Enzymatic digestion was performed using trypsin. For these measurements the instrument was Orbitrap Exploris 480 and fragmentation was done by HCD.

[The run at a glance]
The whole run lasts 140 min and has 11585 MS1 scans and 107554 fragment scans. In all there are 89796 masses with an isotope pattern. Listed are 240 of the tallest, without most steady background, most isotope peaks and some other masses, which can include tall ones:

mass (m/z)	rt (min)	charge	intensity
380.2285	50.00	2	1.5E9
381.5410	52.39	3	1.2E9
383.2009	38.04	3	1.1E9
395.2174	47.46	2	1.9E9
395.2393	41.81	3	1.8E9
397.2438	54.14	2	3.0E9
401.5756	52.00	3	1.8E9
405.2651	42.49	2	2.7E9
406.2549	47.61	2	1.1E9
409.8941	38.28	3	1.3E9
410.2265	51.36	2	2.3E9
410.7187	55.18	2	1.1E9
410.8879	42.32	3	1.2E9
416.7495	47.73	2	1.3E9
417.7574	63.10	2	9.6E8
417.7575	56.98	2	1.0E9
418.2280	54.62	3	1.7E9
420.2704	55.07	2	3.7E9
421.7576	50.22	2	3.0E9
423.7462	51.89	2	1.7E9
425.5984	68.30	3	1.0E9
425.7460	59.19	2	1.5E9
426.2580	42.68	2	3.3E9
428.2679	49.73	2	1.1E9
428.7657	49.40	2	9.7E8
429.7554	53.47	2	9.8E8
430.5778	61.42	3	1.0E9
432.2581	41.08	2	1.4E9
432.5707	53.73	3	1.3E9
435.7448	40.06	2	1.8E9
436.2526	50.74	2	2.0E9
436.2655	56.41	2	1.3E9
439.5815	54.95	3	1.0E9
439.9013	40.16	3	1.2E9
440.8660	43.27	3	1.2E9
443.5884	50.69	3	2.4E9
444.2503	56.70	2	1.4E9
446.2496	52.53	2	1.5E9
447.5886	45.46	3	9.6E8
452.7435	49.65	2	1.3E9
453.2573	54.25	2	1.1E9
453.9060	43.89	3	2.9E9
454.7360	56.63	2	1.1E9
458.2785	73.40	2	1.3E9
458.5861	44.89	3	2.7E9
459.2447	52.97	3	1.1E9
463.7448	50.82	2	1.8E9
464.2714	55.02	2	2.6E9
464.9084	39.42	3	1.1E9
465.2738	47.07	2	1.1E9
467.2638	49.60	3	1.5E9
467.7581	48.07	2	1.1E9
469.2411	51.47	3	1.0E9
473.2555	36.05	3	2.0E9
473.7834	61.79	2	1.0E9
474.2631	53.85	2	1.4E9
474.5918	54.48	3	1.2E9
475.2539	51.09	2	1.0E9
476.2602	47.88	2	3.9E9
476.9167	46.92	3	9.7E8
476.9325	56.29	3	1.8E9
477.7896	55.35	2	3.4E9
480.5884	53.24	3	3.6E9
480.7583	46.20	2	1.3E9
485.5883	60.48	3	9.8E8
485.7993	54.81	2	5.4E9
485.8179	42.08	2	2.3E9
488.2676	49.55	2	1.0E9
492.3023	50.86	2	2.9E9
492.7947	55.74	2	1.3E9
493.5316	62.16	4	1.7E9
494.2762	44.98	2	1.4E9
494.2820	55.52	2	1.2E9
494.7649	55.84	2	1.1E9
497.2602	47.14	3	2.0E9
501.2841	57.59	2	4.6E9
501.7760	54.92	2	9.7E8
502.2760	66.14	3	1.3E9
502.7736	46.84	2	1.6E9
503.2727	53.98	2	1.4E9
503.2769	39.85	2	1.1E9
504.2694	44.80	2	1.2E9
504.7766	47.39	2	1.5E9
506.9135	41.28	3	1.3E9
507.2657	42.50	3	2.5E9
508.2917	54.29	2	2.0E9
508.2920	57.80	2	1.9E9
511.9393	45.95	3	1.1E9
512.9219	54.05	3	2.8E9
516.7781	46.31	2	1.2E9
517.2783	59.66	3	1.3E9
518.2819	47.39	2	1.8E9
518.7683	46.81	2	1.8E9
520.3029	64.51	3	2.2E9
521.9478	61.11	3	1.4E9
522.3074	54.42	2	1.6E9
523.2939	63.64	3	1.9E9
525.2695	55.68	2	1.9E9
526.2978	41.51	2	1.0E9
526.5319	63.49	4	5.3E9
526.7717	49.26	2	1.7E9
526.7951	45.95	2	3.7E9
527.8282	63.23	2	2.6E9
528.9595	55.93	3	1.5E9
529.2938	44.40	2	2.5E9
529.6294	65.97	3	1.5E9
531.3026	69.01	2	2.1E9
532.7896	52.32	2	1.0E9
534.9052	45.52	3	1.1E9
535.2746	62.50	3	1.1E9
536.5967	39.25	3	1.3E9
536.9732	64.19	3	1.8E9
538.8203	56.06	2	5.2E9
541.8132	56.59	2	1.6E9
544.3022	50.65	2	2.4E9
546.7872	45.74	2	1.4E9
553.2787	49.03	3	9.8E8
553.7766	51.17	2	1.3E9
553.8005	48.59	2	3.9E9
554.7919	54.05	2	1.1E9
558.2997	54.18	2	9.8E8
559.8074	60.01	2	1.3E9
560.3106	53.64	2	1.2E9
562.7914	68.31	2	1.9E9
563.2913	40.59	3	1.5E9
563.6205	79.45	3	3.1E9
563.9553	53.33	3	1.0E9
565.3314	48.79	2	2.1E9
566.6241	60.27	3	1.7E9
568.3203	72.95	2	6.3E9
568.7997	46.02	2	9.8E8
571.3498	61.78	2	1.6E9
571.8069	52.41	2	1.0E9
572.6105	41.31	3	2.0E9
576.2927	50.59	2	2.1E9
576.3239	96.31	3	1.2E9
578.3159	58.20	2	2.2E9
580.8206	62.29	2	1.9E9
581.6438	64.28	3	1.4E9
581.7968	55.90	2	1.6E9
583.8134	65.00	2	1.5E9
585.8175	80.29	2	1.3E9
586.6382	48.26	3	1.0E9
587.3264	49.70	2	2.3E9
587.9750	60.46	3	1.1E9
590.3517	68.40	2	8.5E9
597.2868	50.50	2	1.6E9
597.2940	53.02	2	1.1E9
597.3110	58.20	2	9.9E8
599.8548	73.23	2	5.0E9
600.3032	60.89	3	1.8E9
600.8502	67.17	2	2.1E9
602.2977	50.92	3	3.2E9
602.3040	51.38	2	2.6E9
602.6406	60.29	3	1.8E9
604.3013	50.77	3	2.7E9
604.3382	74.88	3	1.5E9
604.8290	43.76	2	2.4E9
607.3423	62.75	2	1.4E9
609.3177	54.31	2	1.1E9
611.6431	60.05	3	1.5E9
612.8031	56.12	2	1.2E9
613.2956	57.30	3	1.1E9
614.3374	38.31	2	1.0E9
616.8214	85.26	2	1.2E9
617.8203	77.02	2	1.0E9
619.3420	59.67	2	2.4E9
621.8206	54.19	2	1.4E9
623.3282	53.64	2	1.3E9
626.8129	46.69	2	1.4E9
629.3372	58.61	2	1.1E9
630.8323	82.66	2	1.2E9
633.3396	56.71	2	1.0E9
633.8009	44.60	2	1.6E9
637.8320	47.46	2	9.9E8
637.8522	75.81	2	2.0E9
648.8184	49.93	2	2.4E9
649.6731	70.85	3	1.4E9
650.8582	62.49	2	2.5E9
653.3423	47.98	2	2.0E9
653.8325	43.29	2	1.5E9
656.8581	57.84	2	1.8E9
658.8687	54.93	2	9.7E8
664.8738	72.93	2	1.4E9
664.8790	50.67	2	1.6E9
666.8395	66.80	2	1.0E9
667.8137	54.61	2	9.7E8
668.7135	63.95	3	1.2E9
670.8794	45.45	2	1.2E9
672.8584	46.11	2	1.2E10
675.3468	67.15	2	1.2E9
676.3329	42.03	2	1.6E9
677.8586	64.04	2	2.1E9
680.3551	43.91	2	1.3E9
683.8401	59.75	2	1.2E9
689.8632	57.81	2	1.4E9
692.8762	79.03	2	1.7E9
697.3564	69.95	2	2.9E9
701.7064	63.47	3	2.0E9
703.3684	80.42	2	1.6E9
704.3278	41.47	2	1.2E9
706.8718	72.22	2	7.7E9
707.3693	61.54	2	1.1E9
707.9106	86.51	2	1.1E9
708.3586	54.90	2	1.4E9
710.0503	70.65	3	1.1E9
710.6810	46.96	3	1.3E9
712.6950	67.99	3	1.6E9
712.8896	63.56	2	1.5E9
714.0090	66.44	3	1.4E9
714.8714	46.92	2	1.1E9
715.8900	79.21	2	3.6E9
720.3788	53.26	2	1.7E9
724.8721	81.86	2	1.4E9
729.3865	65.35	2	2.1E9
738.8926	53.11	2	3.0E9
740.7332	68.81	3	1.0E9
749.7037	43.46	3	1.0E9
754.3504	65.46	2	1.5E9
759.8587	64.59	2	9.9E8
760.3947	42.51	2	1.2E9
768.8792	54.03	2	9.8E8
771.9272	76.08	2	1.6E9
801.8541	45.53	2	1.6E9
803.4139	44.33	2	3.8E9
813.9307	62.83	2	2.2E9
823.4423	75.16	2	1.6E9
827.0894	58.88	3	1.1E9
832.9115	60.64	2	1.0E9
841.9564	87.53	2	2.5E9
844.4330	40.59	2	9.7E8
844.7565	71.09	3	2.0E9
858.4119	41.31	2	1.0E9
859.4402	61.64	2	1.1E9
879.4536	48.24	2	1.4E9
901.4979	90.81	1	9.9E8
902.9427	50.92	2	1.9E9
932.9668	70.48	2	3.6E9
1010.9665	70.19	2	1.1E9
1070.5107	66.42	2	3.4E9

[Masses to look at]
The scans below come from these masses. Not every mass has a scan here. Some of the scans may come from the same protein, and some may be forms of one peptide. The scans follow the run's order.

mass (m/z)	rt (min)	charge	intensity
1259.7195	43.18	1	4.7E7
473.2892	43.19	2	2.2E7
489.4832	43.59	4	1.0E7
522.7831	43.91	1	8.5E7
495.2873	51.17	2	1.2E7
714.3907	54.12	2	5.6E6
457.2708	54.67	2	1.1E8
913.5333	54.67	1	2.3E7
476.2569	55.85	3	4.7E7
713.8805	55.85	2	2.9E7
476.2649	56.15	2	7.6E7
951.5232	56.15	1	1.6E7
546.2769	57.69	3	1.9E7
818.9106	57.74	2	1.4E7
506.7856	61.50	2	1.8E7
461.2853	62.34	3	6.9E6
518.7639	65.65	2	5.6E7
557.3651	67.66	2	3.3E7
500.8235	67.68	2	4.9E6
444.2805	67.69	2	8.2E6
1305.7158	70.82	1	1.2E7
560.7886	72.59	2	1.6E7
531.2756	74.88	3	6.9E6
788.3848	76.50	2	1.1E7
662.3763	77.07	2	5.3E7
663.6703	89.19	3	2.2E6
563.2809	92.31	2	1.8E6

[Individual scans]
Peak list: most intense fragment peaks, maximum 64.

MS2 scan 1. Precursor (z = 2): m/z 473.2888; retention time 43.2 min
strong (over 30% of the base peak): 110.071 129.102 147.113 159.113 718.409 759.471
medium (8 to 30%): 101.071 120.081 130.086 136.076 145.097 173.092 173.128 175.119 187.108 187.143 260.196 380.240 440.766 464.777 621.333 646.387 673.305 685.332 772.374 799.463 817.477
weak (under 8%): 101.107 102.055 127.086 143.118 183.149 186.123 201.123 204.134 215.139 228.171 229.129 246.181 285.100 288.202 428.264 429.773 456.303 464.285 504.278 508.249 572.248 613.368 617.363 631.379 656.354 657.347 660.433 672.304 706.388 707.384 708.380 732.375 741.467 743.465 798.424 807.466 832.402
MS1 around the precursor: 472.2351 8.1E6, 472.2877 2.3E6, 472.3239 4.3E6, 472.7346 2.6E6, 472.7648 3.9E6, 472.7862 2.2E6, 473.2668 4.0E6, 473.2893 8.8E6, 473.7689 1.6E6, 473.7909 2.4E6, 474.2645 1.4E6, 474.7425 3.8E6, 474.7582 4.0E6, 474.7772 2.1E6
Potential peptides:
#1 KVTLSELR (confidence 99%)
Protein: TlpA family protein disulfide reductase (DWX27_12940, A0A412P7S6, Bacteroides intestinalis)
Peak annotations: 175.12 (y_1 +R) | 288.20 (y_2 +L) | 504.28 (y_4 +SE) | 617.36 (y_5 +L) | 718.41 (y_6 +T) | 817.48 (y_7 +V) | 228.17 (b_2 +KV) | 799.46 (y_7-H2O) | 101.11 (a_1) | 464.29 (precursor-H2O++) | 464.78 (precursor-NH3++) | 102.06 (imm. E)
Likely also present: HM[+15.9949]SSLLLK, 2+, precursor 472.77. Ions: 147.11 (y_1) | 260.20 (y_2) | 285.10 (b_2) | 572.25 (b_5) | 660.43 (y_6) | 685.33 (b_6) | 807.47 (y_7)

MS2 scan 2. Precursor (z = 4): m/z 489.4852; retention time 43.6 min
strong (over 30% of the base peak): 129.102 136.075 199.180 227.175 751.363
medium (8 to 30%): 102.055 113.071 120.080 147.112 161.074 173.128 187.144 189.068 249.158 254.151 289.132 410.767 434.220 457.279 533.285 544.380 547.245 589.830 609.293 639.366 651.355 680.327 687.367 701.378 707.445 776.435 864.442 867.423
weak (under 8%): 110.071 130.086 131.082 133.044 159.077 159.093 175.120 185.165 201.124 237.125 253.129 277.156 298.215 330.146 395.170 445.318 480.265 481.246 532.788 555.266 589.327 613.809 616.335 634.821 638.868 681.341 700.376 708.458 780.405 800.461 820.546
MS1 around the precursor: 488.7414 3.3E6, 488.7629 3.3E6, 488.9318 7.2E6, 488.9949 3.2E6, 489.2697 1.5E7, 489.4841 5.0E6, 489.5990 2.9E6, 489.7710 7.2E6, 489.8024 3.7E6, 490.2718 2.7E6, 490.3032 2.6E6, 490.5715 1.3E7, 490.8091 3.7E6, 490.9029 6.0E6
Potential peptides: unknown

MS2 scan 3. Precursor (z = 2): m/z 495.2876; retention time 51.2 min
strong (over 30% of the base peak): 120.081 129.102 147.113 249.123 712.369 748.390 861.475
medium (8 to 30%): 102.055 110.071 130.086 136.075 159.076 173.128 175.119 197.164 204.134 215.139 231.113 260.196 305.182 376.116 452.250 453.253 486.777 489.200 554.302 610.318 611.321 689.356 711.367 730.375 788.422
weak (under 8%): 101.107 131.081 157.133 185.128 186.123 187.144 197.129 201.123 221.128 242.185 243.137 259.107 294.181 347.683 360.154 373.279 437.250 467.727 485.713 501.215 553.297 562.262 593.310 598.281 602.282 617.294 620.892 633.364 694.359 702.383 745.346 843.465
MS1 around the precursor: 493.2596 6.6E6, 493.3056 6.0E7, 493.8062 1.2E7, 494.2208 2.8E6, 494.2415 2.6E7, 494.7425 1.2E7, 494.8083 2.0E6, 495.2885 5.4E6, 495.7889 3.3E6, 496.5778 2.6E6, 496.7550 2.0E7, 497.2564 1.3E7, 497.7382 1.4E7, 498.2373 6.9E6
Potential peptides:
#1 KIDEMLLK (confidence 99%)
Protein: TlpA family protein disulfide reductase (DWX27_12940, A0A412P7S6, Bacteroides intestinalis)
Peak annotations: 147.11 (y_1 +K) | 260.20 (y_2 +L) | 373.28 (y_3 +L) | 633.36 (y_5 +EM) | 748.39 (y_6 +D) | 861.48 (y_7 +I) | 242.19 (b_2 +KI) | 617.29 (b_5 +DEM) | 730.38 (b_6 +L) | 843.47 (b_7 +L) | 129.10 (y_1-H2O) | 130.09 (y_1-NH3) | 712.37 (b_6-H2O) | 101.11 (a_1) | 702.38 (a_6) | 486.78 (precursor-NH3++) | 376.12 (int. DEM) | 489.20 (int. IDEM) | 102.06 (imm. E)
Likely also present: EFTGTFTGK, 2+, precursor 494.24. Ions: 204.13 (y_2) | 305.18 (y_3) | 452.25 (y_4) | 553.30 (y_5) | 610.32 (y_6) | 711.37 (y_7)

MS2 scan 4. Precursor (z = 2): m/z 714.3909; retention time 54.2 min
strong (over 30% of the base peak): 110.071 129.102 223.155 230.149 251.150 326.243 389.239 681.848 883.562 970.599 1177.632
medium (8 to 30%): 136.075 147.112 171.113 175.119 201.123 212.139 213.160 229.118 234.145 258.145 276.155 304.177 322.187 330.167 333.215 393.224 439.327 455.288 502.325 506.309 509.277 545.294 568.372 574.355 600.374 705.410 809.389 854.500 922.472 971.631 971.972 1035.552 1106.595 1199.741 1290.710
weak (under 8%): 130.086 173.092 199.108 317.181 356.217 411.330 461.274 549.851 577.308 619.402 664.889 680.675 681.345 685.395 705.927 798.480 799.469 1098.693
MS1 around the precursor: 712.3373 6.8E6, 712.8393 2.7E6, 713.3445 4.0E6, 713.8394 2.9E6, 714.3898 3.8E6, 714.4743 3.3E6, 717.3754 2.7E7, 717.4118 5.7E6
Potential peptides:
#1 HIAAILGTQNYAR (confidence 99%)
Protein: Peptidyl-tRNA hydrolase (pth, A0A414LI91, Bacteroides intestinalis)
Peak annotations: 175.12 (y_1 +R) | 809.39 (y_7) | 922.47 (y_8 +L) | 1035.55 (y_9 +I) | 1106.60 (y_10 +A) | 1177.63 (y_11 +A) | 1290.71 (y_12 +I) | 251.15 (b_2 +HI) | 322.19 (b_3 +A) | 393.22 (b_4 +A) | 506.31 (b_5 +I) | 509.28 (y_9-H2O++) | 304.18 (b_3-H2O) | 223.16 (a_2) | 171.11 (int. LG) | 110.07 (imm. H) | 136.08 (imm. Y)

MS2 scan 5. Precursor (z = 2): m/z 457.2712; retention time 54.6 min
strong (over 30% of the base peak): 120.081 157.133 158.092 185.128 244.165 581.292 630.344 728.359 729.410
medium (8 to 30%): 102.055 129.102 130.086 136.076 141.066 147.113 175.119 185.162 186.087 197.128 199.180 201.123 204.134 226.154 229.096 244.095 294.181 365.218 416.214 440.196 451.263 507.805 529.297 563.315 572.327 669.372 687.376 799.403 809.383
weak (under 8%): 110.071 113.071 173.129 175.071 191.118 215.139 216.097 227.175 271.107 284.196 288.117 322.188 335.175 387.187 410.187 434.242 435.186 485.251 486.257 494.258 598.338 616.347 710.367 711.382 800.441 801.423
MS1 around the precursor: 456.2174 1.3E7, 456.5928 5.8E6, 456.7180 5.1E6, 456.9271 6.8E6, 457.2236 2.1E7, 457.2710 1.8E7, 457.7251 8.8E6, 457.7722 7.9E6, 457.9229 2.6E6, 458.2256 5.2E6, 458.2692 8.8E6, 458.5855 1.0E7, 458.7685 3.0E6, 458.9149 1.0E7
Potential peptides:
#1 ALVTLGDPK (confidence 99%)
Protein: ParB/RepB/Spo0J family partition protein (DWX27_11740, A0A3E4IEZ6, Bacteroides intestinalis)
Peak annotations: 147.11 (y_1 +K) | 244.17 (y_2 +P) | 416.21 (y_4 +GD) | 529.30 (y_5 +L) | 630.34 (y_6 +T) | 729.41 (y_7 +V) | 185.13 (b_2 +AL) | 284.20 (b_3 +V) | 129.10 (y_1-H2O) | 130.09 (y_1-NH3) | 226.15 (y_2-H2O) | 157.13 (a_2) | 387.19 (int. TLGD)
Likely also present: NAFSEAFK, 2+, precursor 457.22. Ions: 186.09 (b_2) | 294.18 (y_2) | 365.22 (y_3) | 494.26 (y_4) | 581.29 (y_5) | 728.36 (y_6)

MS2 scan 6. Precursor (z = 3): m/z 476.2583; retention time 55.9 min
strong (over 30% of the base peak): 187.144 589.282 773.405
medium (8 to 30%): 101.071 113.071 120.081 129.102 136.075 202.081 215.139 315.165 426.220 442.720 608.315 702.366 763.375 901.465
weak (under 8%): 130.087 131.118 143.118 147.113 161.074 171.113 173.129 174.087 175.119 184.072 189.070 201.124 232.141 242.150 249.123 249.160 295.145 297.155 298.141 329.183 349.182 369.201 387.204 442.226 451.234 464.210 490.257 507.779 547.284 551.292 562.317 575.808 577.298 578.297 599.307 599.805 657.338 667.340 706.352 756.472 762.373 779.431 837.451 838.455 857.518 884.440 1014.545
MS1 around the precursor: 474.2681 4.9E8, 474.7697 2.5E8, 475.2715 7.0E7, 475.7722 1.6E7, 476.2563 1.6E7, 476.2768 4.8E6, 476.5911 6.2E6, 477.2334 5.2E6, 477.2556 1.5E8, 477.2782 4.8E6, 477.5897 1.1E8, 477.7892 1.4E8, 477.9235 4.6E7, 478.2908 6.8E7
Potential peptides:
#1 LYNEKEFAALTK (confidence 90%)
Protein: TlpA family protein disulfide reductase (DWX27_12940, A0A412P7S6, Bacteroides intestinalis)
Peak annotations: 147.11 (y_1 +K) | 779.43 (y_7) | 575.81 (y_10++ +NEK) | 657.34 (y_11++ +Y) | 129.10 (y_1-H2O) | 130.09 (y_1-NH3) | 249.16 (a_2) | 120.08 (imm. F) | 136.08 (imm. Y)
Likely also present: TLNSLQALYGHGR, 3+, precursor 477.26. Ions: 175.12 (y_1) | 215.14 (b_2) | 232.14 (y_2) | 329.18 (b_3) | 369.20 (y_3) | 426.22 (y_4) | 589.28 (y_5) | 702.37 (y_6) | 773.41 (y_7) | 901.47 (y_8) | 1014.55 (y_9)

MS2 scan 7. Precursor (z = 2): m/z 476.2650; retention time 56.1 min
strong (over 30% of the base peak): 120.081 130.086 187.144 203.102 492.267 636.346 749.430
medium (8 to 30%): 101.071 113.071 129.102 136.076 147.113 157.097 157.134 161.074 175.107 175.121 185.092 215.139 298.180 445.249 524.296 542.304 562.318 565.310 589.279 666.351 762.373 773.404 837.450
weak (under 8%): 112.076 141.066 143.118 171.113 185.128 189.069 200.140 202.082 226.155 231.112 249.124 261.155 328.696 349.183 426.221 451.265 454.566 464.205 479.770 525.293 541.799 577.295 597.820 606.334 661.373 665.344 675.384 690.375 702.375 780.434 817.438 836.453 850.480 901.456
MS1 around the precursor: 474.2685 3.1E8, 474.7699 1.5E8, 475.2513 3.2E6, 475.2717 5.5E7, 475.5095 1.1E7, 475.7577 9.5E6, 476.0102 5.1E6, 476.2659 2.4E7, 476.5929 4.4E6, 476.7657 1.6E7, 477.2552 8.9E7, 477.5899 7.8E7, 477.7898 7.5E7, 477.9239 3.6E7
Potential peptides:
#1 TTIANYLR (confidence 99%)
Protein: ParB/RepB/Spo0J family partition protein (DWX27_11740, A0A3E4IEZ6, Bacteroides intestinalis)
Peak annotations: 175.12 (y_1 +R) | 451.27 (y_3 +YL) | 565.31 (y_4 +N) | 636.35 (y_5 +A) | 749.43 (y_6 +I) | 850.48 (y_7 +T) | 203.10 (b_2 +TT) | 185.09 (b_2-H2O) | 298.18 (b_3-H2O) | 175.11 (a_2) | 136.08 (imm. Y)

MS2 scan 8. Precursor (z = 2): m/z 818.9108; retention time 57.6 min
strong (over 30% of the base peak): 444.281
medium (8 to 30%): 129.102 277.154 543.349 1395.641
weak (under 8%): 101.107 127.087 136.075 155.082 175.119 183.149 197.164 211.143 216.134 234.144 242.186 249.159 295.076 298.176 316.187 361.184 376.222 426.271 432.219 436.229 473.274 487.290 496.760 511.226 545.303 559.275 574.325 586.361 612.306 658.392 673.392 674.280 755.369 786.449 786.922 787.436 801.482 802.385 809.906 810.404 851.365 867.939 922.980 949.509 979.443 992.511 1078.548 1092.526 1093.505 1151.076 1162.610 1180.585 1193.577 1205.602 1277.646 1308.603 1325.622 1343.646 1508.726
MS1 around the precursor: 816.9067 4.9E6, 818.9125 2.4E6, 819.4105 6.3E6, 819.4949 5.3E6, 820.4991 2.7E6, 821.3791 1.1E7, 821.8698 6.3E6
Potential peptides:
#1 KLSDDEYQIIAGER (confidence 99%)
Protein: ParB/RepB/Spo0J family partition protein (DWX27_11740, A0A3E4IEZ6, Bacteroides intestinalis)
Peak annotations: 175.12 (y_1 +R) | 361.18 (y_3 +GE) | 432.22 (y_4 +A) | 545.30 (y_5 +I) | 658.39 (y_6 +I) | 786.45 (y_7 +Q) | 949.51 (y_8 +Y) | 1078.55 (y_9 +E) | 1193.58 (y_10 +D) | 1308.60 (y_11 +D) | 1395.64 (y_12 +S) | 1508.73 (y_13 +L) | 242.19 (b_2 +KL) | 559.28 (b_5 +SDD) | 851.37 (b_7 +EY) | 979.44 (b_8 +Q) | 1092.53 (b_9 +I) | 1205.60 (b_10 +I) | 101.11 (a_1) | 809.91 (precursor-H2O++) | 810.40 (precursor-NH3++) | 426.27 (int. QIIA) | 136.08 (imm. Y)

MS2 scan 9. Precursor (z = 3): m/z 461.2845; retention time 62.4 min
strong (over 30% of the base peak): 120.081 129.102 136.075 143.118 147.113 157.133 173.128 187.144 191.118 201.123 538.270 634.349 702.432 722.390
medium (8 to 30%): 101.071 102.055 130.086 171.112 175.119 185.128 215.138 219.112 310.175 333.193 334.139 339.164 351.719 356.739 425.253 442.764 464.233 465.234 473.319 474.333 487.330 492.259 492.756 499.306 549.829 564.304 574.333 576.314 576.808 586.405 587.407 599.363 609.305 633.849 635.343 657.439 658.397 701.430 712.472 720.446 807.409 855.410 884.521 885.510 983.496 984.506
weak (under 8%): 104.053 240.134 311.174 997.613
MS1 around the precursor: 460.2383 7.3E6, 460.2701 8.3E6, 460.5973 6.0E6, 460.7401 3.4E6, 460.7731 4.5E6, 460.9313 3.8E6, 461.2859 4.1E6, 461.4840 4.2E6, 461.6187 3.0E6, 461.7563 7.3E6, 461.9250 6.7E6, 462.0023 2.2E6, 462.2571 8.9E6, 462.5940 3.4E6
Relative to scan 5, the neutral mass is about 468.30 Da heavier. Shared peaks include scan 5's b_2 and y_1. Moved by the same mass: that scan's y_2 to 712.47 (y_6 here), y_4 to 884.52 (y_8 here), y_5 to 997.61 (y_9 here).
Potential peptides:
#1 ALVTLGDPKLQVK (confidence 98%)
Protein: ParB/RepB/Spo0J family partition protein (DWX27_11740, A0A3E4IEZ6, Bacteroides intestinalis)
Peak annotations: 147.11 (y_1 +K) | 487.33 (y_4 +LQV) | 712.47 (y_6 +PK) | 356.74 (y_6++) | 884.52 (y_8 +GD) | 442.76 (y_8++) | 997.61 (y_9 +L) | 499.31 (y_9++) | 549.83 (y_10++ +T) | 599.36 (y_11++ +V) | 185.13 (b_2 +AL) | 129.10 (y_1-H2O) | 130.09 (y_1-NH3) | 157.13 (a_2) | 101.07 (imm. Q)

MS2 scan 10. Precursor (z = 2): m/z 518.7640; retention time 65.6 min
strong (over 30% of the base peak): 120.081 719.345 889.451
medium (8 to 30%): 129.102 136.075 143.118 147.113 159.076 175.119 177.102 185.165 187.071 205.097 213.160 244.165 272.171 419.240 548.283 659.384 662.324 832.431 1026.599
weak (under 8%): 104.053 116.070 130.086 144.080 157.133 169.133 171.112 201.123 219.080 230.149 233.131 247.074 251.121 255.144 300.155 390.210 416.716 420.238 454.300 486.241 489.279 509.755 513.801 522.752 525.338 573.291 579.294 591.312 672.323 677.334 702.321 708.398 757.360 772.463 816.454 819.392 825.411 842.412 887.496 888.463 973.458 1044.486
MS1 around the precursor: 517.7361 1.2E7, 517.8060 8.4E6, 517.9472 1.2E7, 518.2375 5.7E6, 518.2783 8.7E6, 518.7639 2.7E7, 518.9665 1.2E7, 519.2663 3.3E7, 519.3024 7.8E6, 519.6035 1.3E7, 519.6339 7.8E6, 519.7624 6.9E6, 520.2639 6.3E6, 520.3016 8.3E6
Potential peptides:
#1 FGIGNEFPR (confidence 99%)
Protein: Peptidyl-tRNA hydrolase (pth, A0A414LI91, Bacteroides intestinalis)
Peak annotations: 175.12 (y_1 +R) | 272.17 (y_2 +P) | 419.24 (y_3 +F) | 548.28 (y_4 +E) | 662.32 (y_5 +N) | 719.35 (y_6 +G) | 832.43 (y_7 +I) | 416.72 (y_7++) | 889.45 (y_8 +G) | 205.10 (b_2 +FG) | 255.14 (y_2-NH3) | 702.32 (y_6-NH3) | 177.10 (a_2) | 509.76 (precursor-H2O++) | 143.12 (int. GI-CO) | 171.11 (int. GI) | 120.08 (imm. F)
Likely also present: DALTKPLYQAPIPK, 3+, precursor 518.97. Ions: 147.11 (y_1) | 187.07 (b_2) | 244.17 (y_2) | 300.16 (b_3) | 454.30 (y_4) | 525.34 (y_5) | 816.45 (y_7) | 1026.60 (y_9)

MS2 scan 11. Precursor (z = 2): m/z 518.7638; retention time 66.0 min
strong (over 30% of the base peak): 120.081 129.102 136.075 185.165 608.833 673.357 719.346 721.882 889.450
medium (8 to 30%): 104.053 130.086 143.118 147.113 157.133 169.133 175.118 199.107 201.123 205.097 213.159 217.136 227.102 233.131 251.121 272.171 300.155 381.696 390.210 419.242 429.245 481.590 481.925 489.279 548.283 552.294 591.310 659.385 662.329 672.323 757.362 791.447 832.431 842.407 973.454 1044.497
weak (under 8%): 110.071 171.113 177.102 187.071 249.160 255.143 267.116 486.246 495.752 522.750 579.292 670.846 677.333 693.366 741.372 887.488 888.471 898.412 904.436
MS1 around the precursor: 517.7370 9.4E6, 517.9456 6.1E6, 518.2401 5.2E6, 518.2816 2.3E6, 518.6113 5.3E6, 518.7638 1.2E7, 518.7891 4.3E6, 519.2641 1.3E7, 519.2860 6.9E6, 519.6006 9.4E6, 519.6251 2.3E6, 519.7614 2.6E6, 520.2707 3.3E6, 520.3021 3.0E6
The same precursor as scan 10 and at about the same time. Shared peaks include scan 10's y_1, y_2, y_3, y_4, y_5, y_6, y_7 and y_8.
Potential peptides:
#1 FGIGNEFPR (confidence 99%)
Protein: Peptidyl-tRNA hydrolase (pth, A0A414LI91, Bacteroides intestinalis)
Peak annotations: 175.12 (y_1 +R) | 272.17 (y_2 +P) | 419.24 (y_3 +F) | 548.28 (y_4 +E) | 662.33 (y_5 +N) | 719.35 (y_6 +G) | 832.43 (y_7 +I) | 889.45 (y_8 +G) | 205.10 (b_2 +FG) | 255.14 (y_2-NH3) | 177.10 (a_2) | 120.08 (imm. F)

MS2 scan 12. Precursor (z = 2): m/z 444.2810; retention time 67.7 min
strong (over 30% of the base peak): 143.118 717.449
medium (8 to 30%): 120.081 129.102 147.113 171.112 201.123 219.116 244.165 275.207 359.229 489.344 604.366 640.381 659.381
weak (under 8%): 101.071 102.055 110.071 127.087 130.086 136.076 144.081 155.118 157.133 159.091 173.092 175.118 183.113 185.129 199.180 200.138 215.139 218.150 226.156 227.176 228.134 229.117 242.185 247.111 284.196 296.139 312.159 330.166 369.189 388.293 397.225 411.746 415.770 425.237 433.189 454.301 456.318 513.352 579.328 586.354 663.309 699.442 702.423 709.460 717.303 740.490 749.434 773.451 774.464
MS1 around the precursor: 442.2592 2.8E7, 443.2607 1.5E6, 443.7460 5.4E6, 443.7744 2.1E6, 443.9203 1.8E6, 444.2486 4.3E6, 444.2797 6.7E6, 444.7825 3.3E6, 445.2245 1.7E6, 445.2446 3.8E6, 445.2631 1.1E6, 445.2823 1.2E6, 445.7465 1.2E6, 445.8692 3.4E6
Potential peptides:
#1 GILDTLKK (confidence 99%)
Protein: ParB/RepB/Spo0J family partition protein (DWX27_11740, A0A3E4IEZ6, Bacteroides intestinalis)
Peak annotations: 147.11 (y_1 +K) | 275.21 (y_2 +K) | 388.29 (y_3 +L) | 489.34 (y_4 +T) | 604.37 (y_5 +D) | 717.45 (y_6 +L) | 359.23 (y_6++) | 415.77 (y_7++ +I) | 171.11 (b_2 +GI) | 284.20 (b_3 +L) | 129.10 (y_1-H2O) | 130.09 (y_1-NH3) | 586.35 (y_5-H2O) | 699.44 (y_6-H2O) | 143.12 (a_2) | 199.18 (int. IL-CO) | 201.12 (int. LD-CO) | 215.14 (int. TL) | 227.18 (int. IL) | 229.12 (int. LD) | 242.19 (int. LK) | 330.17 (int. LDT)

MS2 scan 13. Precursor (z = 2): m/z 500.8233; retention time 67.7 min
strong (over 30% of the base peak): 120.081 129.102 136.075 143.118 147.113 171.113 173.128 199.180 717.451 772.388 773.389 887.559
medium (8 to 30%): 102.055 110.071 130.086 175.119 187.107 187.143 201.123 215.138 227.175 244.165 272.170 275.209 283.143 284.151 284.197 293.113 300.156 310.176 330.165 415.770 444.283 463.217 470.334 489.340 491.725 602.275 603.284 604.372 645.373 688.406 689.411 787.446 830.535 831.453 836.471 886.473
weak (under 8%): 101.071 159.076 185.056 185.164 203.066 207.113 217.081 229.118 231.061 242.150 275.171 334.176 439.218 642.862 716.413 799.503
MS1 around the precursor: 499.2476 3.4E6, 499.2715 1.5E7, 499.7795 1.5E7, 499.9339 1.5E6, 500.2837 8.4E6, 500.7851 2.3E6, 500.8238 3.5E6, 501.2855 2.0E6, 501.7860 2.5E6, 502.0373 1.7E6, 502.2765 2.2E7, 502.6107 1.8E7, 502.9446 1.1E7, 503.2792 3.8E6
Relative to scan 12, the neutral mass is about 113.08 Da heavier. The two peak together, so the shorter may have broken off the longer in the ion source. The peaks in common include scan 12's y_1, y_2, y_4, y_5, y_6 and y_7++. Shifted by that mass: scan 12's b_2 to 284.20 (b_3 here).
Potential peptides:
#1 IGILDTLKK (confidence 99%)
Protein: ParB/RepB/Spo0J family partition protein (DWX27_11740, A0A3E4IEZ6, Bacteroides intestinalis)
Peak annotations: 147.11 (y_1 +K) | 275.21 (y_2 +K) | 489.34 (y_4 +TL) | 604.37 (y_5 +D) | 717.45 (y_6 +L) | 830.54 (y_7 +I) | 415.77 (y_7++) | 887.56 (y_8 +G) | 444.28 (y_8++) | 171.11 (b_2 +IG) | 284.20 (b_3 +I) | 129.10 (y_1-H2O) | 130.09 (y_1-NH3) | 143.12 (a_2) | 330.17 (int. LDT)

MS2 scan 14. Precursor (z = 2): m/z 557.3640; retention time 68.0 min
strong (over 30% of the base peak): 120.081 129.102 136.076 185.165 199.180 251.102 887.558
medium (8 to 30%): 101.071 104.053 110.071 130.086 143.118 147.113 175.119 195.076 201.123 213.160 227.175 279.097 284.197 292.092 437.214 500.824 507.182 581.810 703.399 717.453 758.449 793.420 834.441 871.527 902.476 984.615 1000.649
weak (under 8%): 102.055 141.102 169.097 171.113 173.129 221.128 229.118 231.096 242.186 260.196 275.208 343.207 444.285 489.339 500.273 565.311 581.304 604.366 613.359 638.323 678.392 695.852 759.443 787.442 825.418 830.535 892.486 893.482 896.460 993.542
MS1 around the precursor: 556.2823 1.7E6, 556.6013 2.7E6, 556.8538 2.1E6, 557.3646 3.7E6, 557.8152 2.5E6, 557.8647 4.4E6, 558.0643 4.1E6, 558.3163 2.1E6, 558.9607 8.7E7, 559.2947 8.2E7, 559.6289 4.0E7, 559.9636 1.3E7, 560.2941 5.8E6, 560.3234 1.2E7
Compared with scan 13, the neutral mass is about 113.08 Da heavier. The two peak together, so the shorter may have broken off the longer in the ion source. Shared peaks include scan 13's y_1, y_2, y_4, y_5, y_6, y_7, y_8 and y_8++. Moved by the same mass: scan 13's b_2 to 284.20 (b_3 here).
Potential peptides:
#1 IIGILDTLKK (confidence 99%)
Protein: ParB/RepB/Spo0J family partition protein (DWX27_11740, A0A3E4IEZ6, Bacteroides intestinalis)
Peak annotations: 147.11 (y_1 +K) | 275.21 (y_2 +K) | 489.34 (y_4 +TL) | 604.37 (y_5 +D) | 717.45 (y_6 +L) | 830.54 (y_7 +I) | 887.56 (y_8 +G) | 444.29 (y_8++) | 1000.65 (y_9 +I) | 500.82 (y_9++) | 227.18 (b_2 +II) | 284.20 (b_3 +G) | 129.10 (y_1-H2O) | 130.09 (y_1-NH3) | 199.18 (a_2)

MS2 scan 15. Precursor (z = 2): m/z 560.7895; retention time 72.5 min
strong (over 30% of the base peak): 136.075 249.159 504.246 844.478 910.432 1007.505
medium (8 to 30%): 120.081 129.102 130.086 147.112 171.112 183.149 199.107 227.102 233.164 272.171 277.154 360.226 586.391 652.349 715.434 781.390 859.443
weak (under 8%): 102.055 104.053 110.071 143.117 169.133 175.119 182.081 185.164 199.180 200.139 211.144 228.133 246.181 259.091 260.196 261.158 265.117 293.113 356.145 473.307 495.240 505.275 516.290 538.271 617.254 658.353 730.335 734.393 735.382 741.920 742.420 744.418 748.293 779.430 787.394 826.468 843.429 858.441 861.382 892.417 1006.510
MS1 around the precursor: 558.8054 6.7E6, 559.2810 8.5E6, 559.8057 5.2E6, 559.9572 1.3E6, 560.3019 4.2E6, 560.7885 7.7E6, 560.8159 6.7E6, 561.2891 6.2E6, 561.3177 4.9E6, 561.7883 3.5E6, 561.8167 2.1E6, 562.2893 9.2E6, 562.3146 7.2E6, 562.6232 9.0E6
Potential peptides:
#1 LPEEFNMLK (confidence 99%)
Protein: ParB/RepB/Spo0J family partition protein (DWX27_11740, A0A3E4IEZ6, Bacteroides intestinalis)
Peak annotations: 147.11 (y_1 +K) | 260.20 (y_2 +L) | 505.28 (y_4 +NM) | 652.35 (y_5 +F) | 781.39 (y_6 +E) | 910.43 (y_7 +E) | 504.25 (y_8++ +P) | 211.14 (b_2 +LP) | 730.34 (b_6) | 861.38 (b_7 +M) | 129.10 (y_1-H2O) | 130.09 (y_1-NH3) | 892.42 (y_7-H2O) | 495.24 (y_8-H2O++) | 183.15 (a_2) | 356.15 (int. PEE) | 617.25 (int. PEEFN) | 748.29 (int. PEEFNM) | 102.06 (imm. E) | 104.05 (imm. M) | 120.08 (imm. F)
Likely also present: LYEELLNVK, 2+, precursor 560.81. Ions: 246.18 (y_2) | 277.15 (b_2) | 360.23 (y_3) | 473.31 (y_4) | 586.39 (y_5) | 715.43 (y_6) | 844.48 (y_7)

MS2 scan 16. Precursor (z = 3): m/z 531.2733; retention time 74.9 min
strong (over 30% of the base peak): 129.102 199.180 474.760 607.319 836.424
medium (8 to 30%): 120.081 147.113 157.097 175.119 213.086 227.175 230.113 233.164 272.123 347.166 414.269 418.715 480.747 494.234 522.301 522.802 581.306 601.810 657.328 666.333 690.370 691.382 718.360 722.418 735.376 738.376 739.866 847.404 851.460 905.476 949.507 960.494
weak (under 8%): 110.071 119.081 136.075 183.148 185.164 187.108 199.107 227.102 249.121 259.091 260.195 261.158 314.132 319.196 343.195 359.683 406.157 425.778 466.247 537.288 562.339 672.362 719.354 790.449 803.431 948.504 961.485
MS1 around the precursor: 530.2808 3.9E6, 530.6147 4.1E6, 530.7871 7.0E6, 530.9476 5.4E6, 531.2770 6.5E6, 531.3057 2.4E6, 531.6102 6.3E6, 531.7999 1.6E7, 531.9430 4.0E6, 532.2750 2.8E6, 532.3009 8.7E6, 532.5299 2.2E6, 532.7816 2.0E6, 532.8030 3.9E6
Potential peptides:
#1 IFEEIIEHGYSVR (confidence 99%)
Protein: ParB/RepB/Spo0J family partition protein (DWX27_11740, A0A3E4IEZ6, Bacteroides intestinalis)
Peak annotations: 175.12 (y_1 +R) | 581.31 (y_5) | 718.36 (y_6 +H) | 359.68 (y_6++) | 847.40 (y_7 +E) | 960.49 (y_8 +I) | 480.75 (y_8++) | 537.29 (y_9++ +I) | 601.81 (y_10++ +E) | 666.33 (y_11++ +E) | 739.87 (y_12++ +F) | 261.16 (b_2 +IF) | 657.33 (y_11-H2O++) | 233.16 (a_2) | 406.16 (int. FEE) | 110.07 (imm. H) | 120.08 (imm. F) | 136.08 (imm. Y)
Likely also present: LITQLFGDR, 2+, precursor 531.80. Ions: 227.18 (b_2) | 347.17 (y_3) | 494.23 (y_4) | 607.32 (y_5) | 735.38 (y_6) | 836.42 (y_7) | 949.51 (y_8)

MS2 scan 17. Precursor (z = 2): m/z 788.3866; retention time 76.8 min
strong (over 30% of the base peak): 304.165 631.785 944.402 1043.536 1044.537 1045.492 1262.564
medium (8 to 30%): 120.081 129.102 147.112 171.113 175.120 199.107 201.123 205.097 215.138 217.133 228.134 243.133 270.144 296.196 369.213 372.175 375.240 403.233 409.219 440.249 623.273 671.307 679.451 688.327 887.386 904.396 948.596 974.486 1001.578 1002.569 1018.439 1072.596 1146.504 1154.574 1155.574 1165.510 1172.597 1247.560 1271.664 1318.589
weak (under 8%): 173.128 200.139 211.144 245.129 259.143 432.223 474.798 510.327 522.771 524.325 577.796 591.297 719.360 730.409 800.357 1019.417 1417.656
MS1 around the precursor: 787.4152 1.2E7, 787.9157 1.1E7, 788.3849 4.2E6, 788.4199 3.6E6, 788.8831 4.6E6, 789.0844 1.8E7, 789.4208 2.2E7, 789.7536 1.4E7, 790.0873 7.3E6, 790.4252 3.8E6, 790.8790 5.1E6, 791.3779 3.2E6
Potential peptides:
#1 ISIPFNNEEDLER (confidence 99%)
Protein: ParB/RepB/Spo0J family partition protein (DWX27_11740, A0A3E4IEZ6, Bacteroides intestinalis)
Peak annotations: 175.12 (y_1 +R) | 304.17 (y_2 +E) | 904.40 (y_7) | 1018.44 (y_8 +N) | 1165.51 (y_9 +F) | 1262.56 (y_10 +P) | 631.79 (y_10++) | 688.33 (y_11++ +I) | 201.12 (b_2 +IS) | 623.27 (y_10-NH3++) | 296.20 (b_3-H2O) | 173.13 (a_2) | 120.08 (imm. F)
Likely also present: TPAVAGKPLLVATTTGSEFDAYR, 3+, precursor 789.08. Ions: 199.11 (b_2) | 270.14 (b_3) | 369.21 (b_4) | 409.22 (y_3) | 440.25 (b_5) | 800.36 (y_6) | 887.39 (y_7) | 1146.50 (y_10) | 1247.56 (y_11) | 1318.59 (y_12) | 1417.66 (y_13)

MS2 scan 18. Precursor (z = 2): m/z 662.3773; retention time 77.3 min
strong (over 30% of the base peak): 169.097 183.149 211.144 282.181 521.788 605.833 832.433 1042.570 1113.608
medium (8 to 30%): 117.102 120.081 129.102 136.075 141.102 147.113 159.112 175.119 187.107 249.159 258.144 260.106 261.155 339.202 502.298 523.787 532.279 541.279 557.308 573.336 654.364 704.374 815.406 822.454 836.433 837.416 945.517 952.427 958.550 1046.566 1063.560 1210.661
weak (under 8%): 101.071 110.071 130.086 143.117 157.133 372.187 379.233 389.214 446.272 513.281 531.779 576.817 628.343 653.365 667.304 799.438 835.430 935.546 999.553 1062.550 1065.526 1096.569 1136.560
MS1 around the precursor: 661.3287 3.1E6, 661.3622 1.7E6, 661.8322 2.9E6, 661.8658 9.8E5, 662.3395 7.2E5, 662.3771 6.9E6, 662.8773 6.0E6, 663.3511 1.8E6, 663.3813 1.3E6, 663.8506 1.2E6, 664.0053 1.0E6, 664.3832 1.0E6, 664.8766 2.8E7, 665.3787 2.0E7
Potential peptides:
#1 LPAPIQMALQNK (confidence 75%)
#2 LPAPIQMAIQNK (confidence 20%)
The I/L forms fit the peaks equally well.
Protein: ParB/RepB/Spo0J family partition protein (DWX27_11740, A0A3E4IEZ6, Bacteroides intestinalis)
Peak annotations for the first candidate: 147.11 (y_1 +K) | 261.16 (y_2 +N) | 389.21 (y_3 +Q) | 502.30 (y_4 +L) | 573.34 (y_5 +A) | 704.37 (y_6 +M) | 832.43 (y_7 +Q) | 945.52 (y_8 +I) | 1042.57 (y_9 +P) | 521.79 (y_9++) | 1113.61 (y_10 +A) | 557.31 (y_10++) | 1210.66 (y_11 +P) | 605.83 (y_11++) | 211.14 (b_2 +LP) | 282.18 (b_3 +A) | 379.23 (b_4 +P) | 822.45 (b_8) | 129.10 (y_1-H2O) | 130.09 (y_1-NH3) | 372.19 (y_3-NH3) | 815.41 (y_7-NH3) | 513.28 (y_9-NH3++) | 1046.57 (b_10-NH3) | 183.15 (a_2) | 653.37 (precursor-H2O++) | 141.10 (int. PA-CO) | 169.10 (int. PA) | 260.11 (int. QM) | 339.20 (int. PIQ) | 541.28 (int. PIQMA) | 654.36 (int. PIQMAL) | 101.07 (imm. Q)

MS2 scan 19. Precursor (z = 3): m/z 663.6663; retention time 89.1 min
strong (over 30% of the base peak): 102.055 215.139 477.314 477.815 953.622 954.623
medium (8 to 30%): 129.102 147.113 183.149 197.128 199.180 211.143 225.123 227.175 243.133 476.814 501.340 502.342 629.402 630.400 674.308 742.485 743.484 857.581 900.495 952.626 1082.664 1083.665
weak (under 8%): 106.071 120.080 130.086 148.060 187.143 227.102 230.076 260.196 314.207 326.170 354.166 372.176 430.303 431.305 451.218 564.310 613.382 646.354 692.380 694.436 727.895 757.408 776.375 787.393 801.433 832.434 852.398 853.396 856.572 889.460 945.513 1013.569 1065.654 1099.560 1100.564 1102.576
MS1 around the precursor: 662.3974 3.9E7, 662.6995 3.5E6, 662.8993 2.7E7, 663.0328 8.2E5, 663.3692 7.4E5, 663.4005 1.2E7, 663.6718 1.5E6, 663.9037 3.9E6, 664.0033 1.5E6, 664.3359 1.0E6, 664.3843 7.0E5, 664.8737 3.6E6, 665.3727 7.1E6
Potential peptides:
#1 DNSAFALIGIDRDEPLDK (confidence 90%)
Protein: TlpA family protein disulfide reductase (DWX27_12940, A0A412P7S6, Bacteroides intestinalis)
Peak annotations: 147.11 (y_1 +K) | 1100.56 (y_9) | 692.38 (y_12++ +LIG) | 727.90 (y_13++ +A) | 801.43 (y_14++ +F) | 230.08 (b_2 +DN) | 832.43 (b_8) | 129.10 (y_1-H2O) | 130.09 (y_1-NH3) | 1099.56 (b_11-H2O) | 102.06 (imm. E) | 120.08 (imm. F)
Likely also present: EIEPLLQAGLIK, 2+, precursor 662.40. Ions: 243.13 (b_2) | 260.20 (y_2) | 372.18 (b_3) | 430.30 (y_4) | 501.34 (y_5) | 629.40 (y_6) | 742.49 (y_7) | 952.63 (y_9)

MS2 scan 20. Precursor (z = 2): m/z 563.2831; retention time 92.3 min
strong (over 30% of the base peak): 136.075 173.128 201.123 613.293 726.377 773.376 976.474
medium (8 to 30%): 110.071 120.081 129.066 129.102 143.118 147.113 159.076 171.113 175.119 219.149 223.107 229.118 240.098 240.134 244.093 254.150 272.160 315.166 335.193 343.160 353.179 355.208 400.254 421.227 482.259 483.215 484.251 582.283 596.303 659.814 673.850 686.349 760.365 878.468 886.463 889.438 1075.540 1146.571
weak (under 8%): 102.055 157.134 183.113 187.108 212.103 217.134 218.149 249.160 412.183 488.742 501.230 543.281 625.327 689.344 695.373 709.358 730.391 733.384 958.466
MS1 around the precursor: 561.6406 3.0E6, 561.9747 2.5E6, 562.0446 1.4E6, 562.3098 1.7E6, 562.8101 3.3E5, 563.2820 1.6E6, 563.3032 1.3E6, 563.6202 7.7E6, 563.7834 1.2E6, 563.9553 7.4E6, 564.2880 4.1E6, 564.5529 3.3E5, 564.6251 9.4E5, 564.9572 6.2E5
Potential peptides:
#1 [-17.0265]-QQLSGFFSTK (confidence 99%)
Protein: ParB/RepB/Spo0J family partition protein (DWX27_11740, A0A3E4IEZ6, Bacteroides intestinalis)
Peak annotations: 147.11 (y_1 +K) | 335.19 (y_3 +ST) | 482.26 (y_4 +F) | 315.17 (y_5++ +F) | 686.35 (y_6 +G) | 773.38 (y_7 +S) | 886.46 (y_8 +L) | 240.10 (b_2 +[-17.0265]-QQ) | 353.18 (b_3 +L) | 129.10 (y_1-H2O) | 212.10 (a_2) | 120.08 (imm. F)
Likely also present: IGTVGDAVSYIEEHAK, 3+, precursor 563.62. Ions: 171.11 (b_2) | 218.15 (y_2) | 272.16 (b_3) | 355.21 (y_3) | 484.25 (y_4) | 613.29 (y_5) | 726.38 (y_6) | 889.44 (y_7) | 976.47 (y_8) | 1075.54 (y_9) | 1146.57 (y_10)

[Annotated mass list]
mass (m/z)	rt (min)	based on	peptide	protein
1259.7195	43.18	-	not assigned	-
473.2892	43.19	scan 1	KVTLSELR	TlpA family protein disulfide reductase (A0A412P7S6)
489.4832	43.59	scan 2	not assigned	-
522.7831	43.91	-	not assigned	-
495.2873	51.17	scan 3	KIDEMLLK	TlpA family protein disulfide reductase (A0A412P7S6)
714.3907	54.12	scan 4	HIAAILGTQNYAR	pth
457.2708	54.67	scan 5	ALVTLGDPK	ParB/RepB/Spo0J family partition protein (A0A3E4IEZ6)
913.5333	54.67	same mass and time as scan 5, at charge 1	ALVTLGDPK	ParB/RepB/Spo0J family partition protein (A0A3E4IEZ6)
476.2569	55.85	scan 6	LYNEKEFAALTK	TlpA family protein disulfide reductase (A0A412P7S6)
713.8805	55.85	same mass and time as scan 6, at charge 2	LYNEKEFAALTK	TlpA family protein disulfide reductase (A0A412P7S6)
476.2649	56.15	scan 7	TTIANYLR	ParB/RepB/Spo0J family partition protein (A0A3E4IEZ6)
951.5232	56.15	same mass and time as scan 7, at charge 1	TTIANYLR	ParB/RepB/Spo0J family partition protein (A0A3E4IEZ6)
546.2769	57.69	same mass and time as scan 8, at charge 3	KLSDDEYQIIAGER	ParB/RepB/Spo0J family partition protein (A0A3E4IEZ6)
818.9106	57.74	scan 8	KLSDDEYQIIAGER	ParB/RepB/Spo0J family partition protein (A0A3E4IEZ6)
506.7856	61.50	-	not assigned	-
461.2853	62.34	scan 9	ALVTLGDPKLQVK	ParB/RepB/Spo0J family partition protein (A0A3E4IEZ6)
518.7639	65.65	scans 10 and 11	FGIGNEFPR	pth
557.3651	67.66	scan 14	IIGILDTLKK	ParB/RepB/Spo0J family partition protein (A0A3E4IEZ6)
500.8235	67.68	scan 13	IGILDTLKK	ParB/RepB/Spo0J family partition protein (A0A3E4IEZ6)
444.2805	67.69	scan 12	GILDTLKK	ParB/RepB/Spo0J family partition protein (A0A3E4IEZ6)
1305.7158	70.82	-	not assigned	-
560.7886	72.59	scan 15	LPEEFNMLK	ParB/RepB/Spo0J family partition protein (A0A3E4IEZ6)
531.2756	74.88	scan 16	IFEEIIEHGYSVR	ParB/RepB/Spo0J family partition protein (A0A3E4IEZ6)
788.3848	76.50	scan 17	ISIPFNNEEDLER	ParB/RepB/Spo0J family partition protein (A0A3E4IEZ6)
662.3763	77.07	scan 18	LPAPIQMALQNK (I or L uncertain)	ParB/RepB/Spo0J family partition protein (A0A3E4IEZ6)
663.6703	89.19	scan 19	DNSAFALIGIDRDEPLDK	TlpA family protein disulfide reductase (A0A412P7S6)
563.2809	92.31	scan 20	[-17.0265]-QQLSGFFSTK	ParB/RepB/Spo0J family partition protein (A0A3E4IEZ6)

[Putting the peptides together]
- Scans 1, 3, 6 and 19: 4 peptides of TlpA family protein disulfide reductase (DWX27_12940, A0A412P7S6, Bacteroides intestinalis). These scans cover residues 51-58, 91-108 and 159-178 of its 179 residues.
- Scans 4, 10 and 11: 2 peptides of Peptidyl-tRNA hydrolase (pth, A0A414LI91, Bacteroides intestinalis). These scans cover residues 116-128 and 131-139 of its 187 residues.
- Scans 5, 7, 8, 9, 12, 13, 14, 15, 16, 17, 18 and 20: 12 peptides of ParB/RepB/Spo0J family partition protein (DWX27_11740, A0A3E4IEZ6, Bacteroides intestinalis). These scans cover residues 73-86, 157-164, 168-179, 188-213, 242-260 and 273-295 of its 295 residues.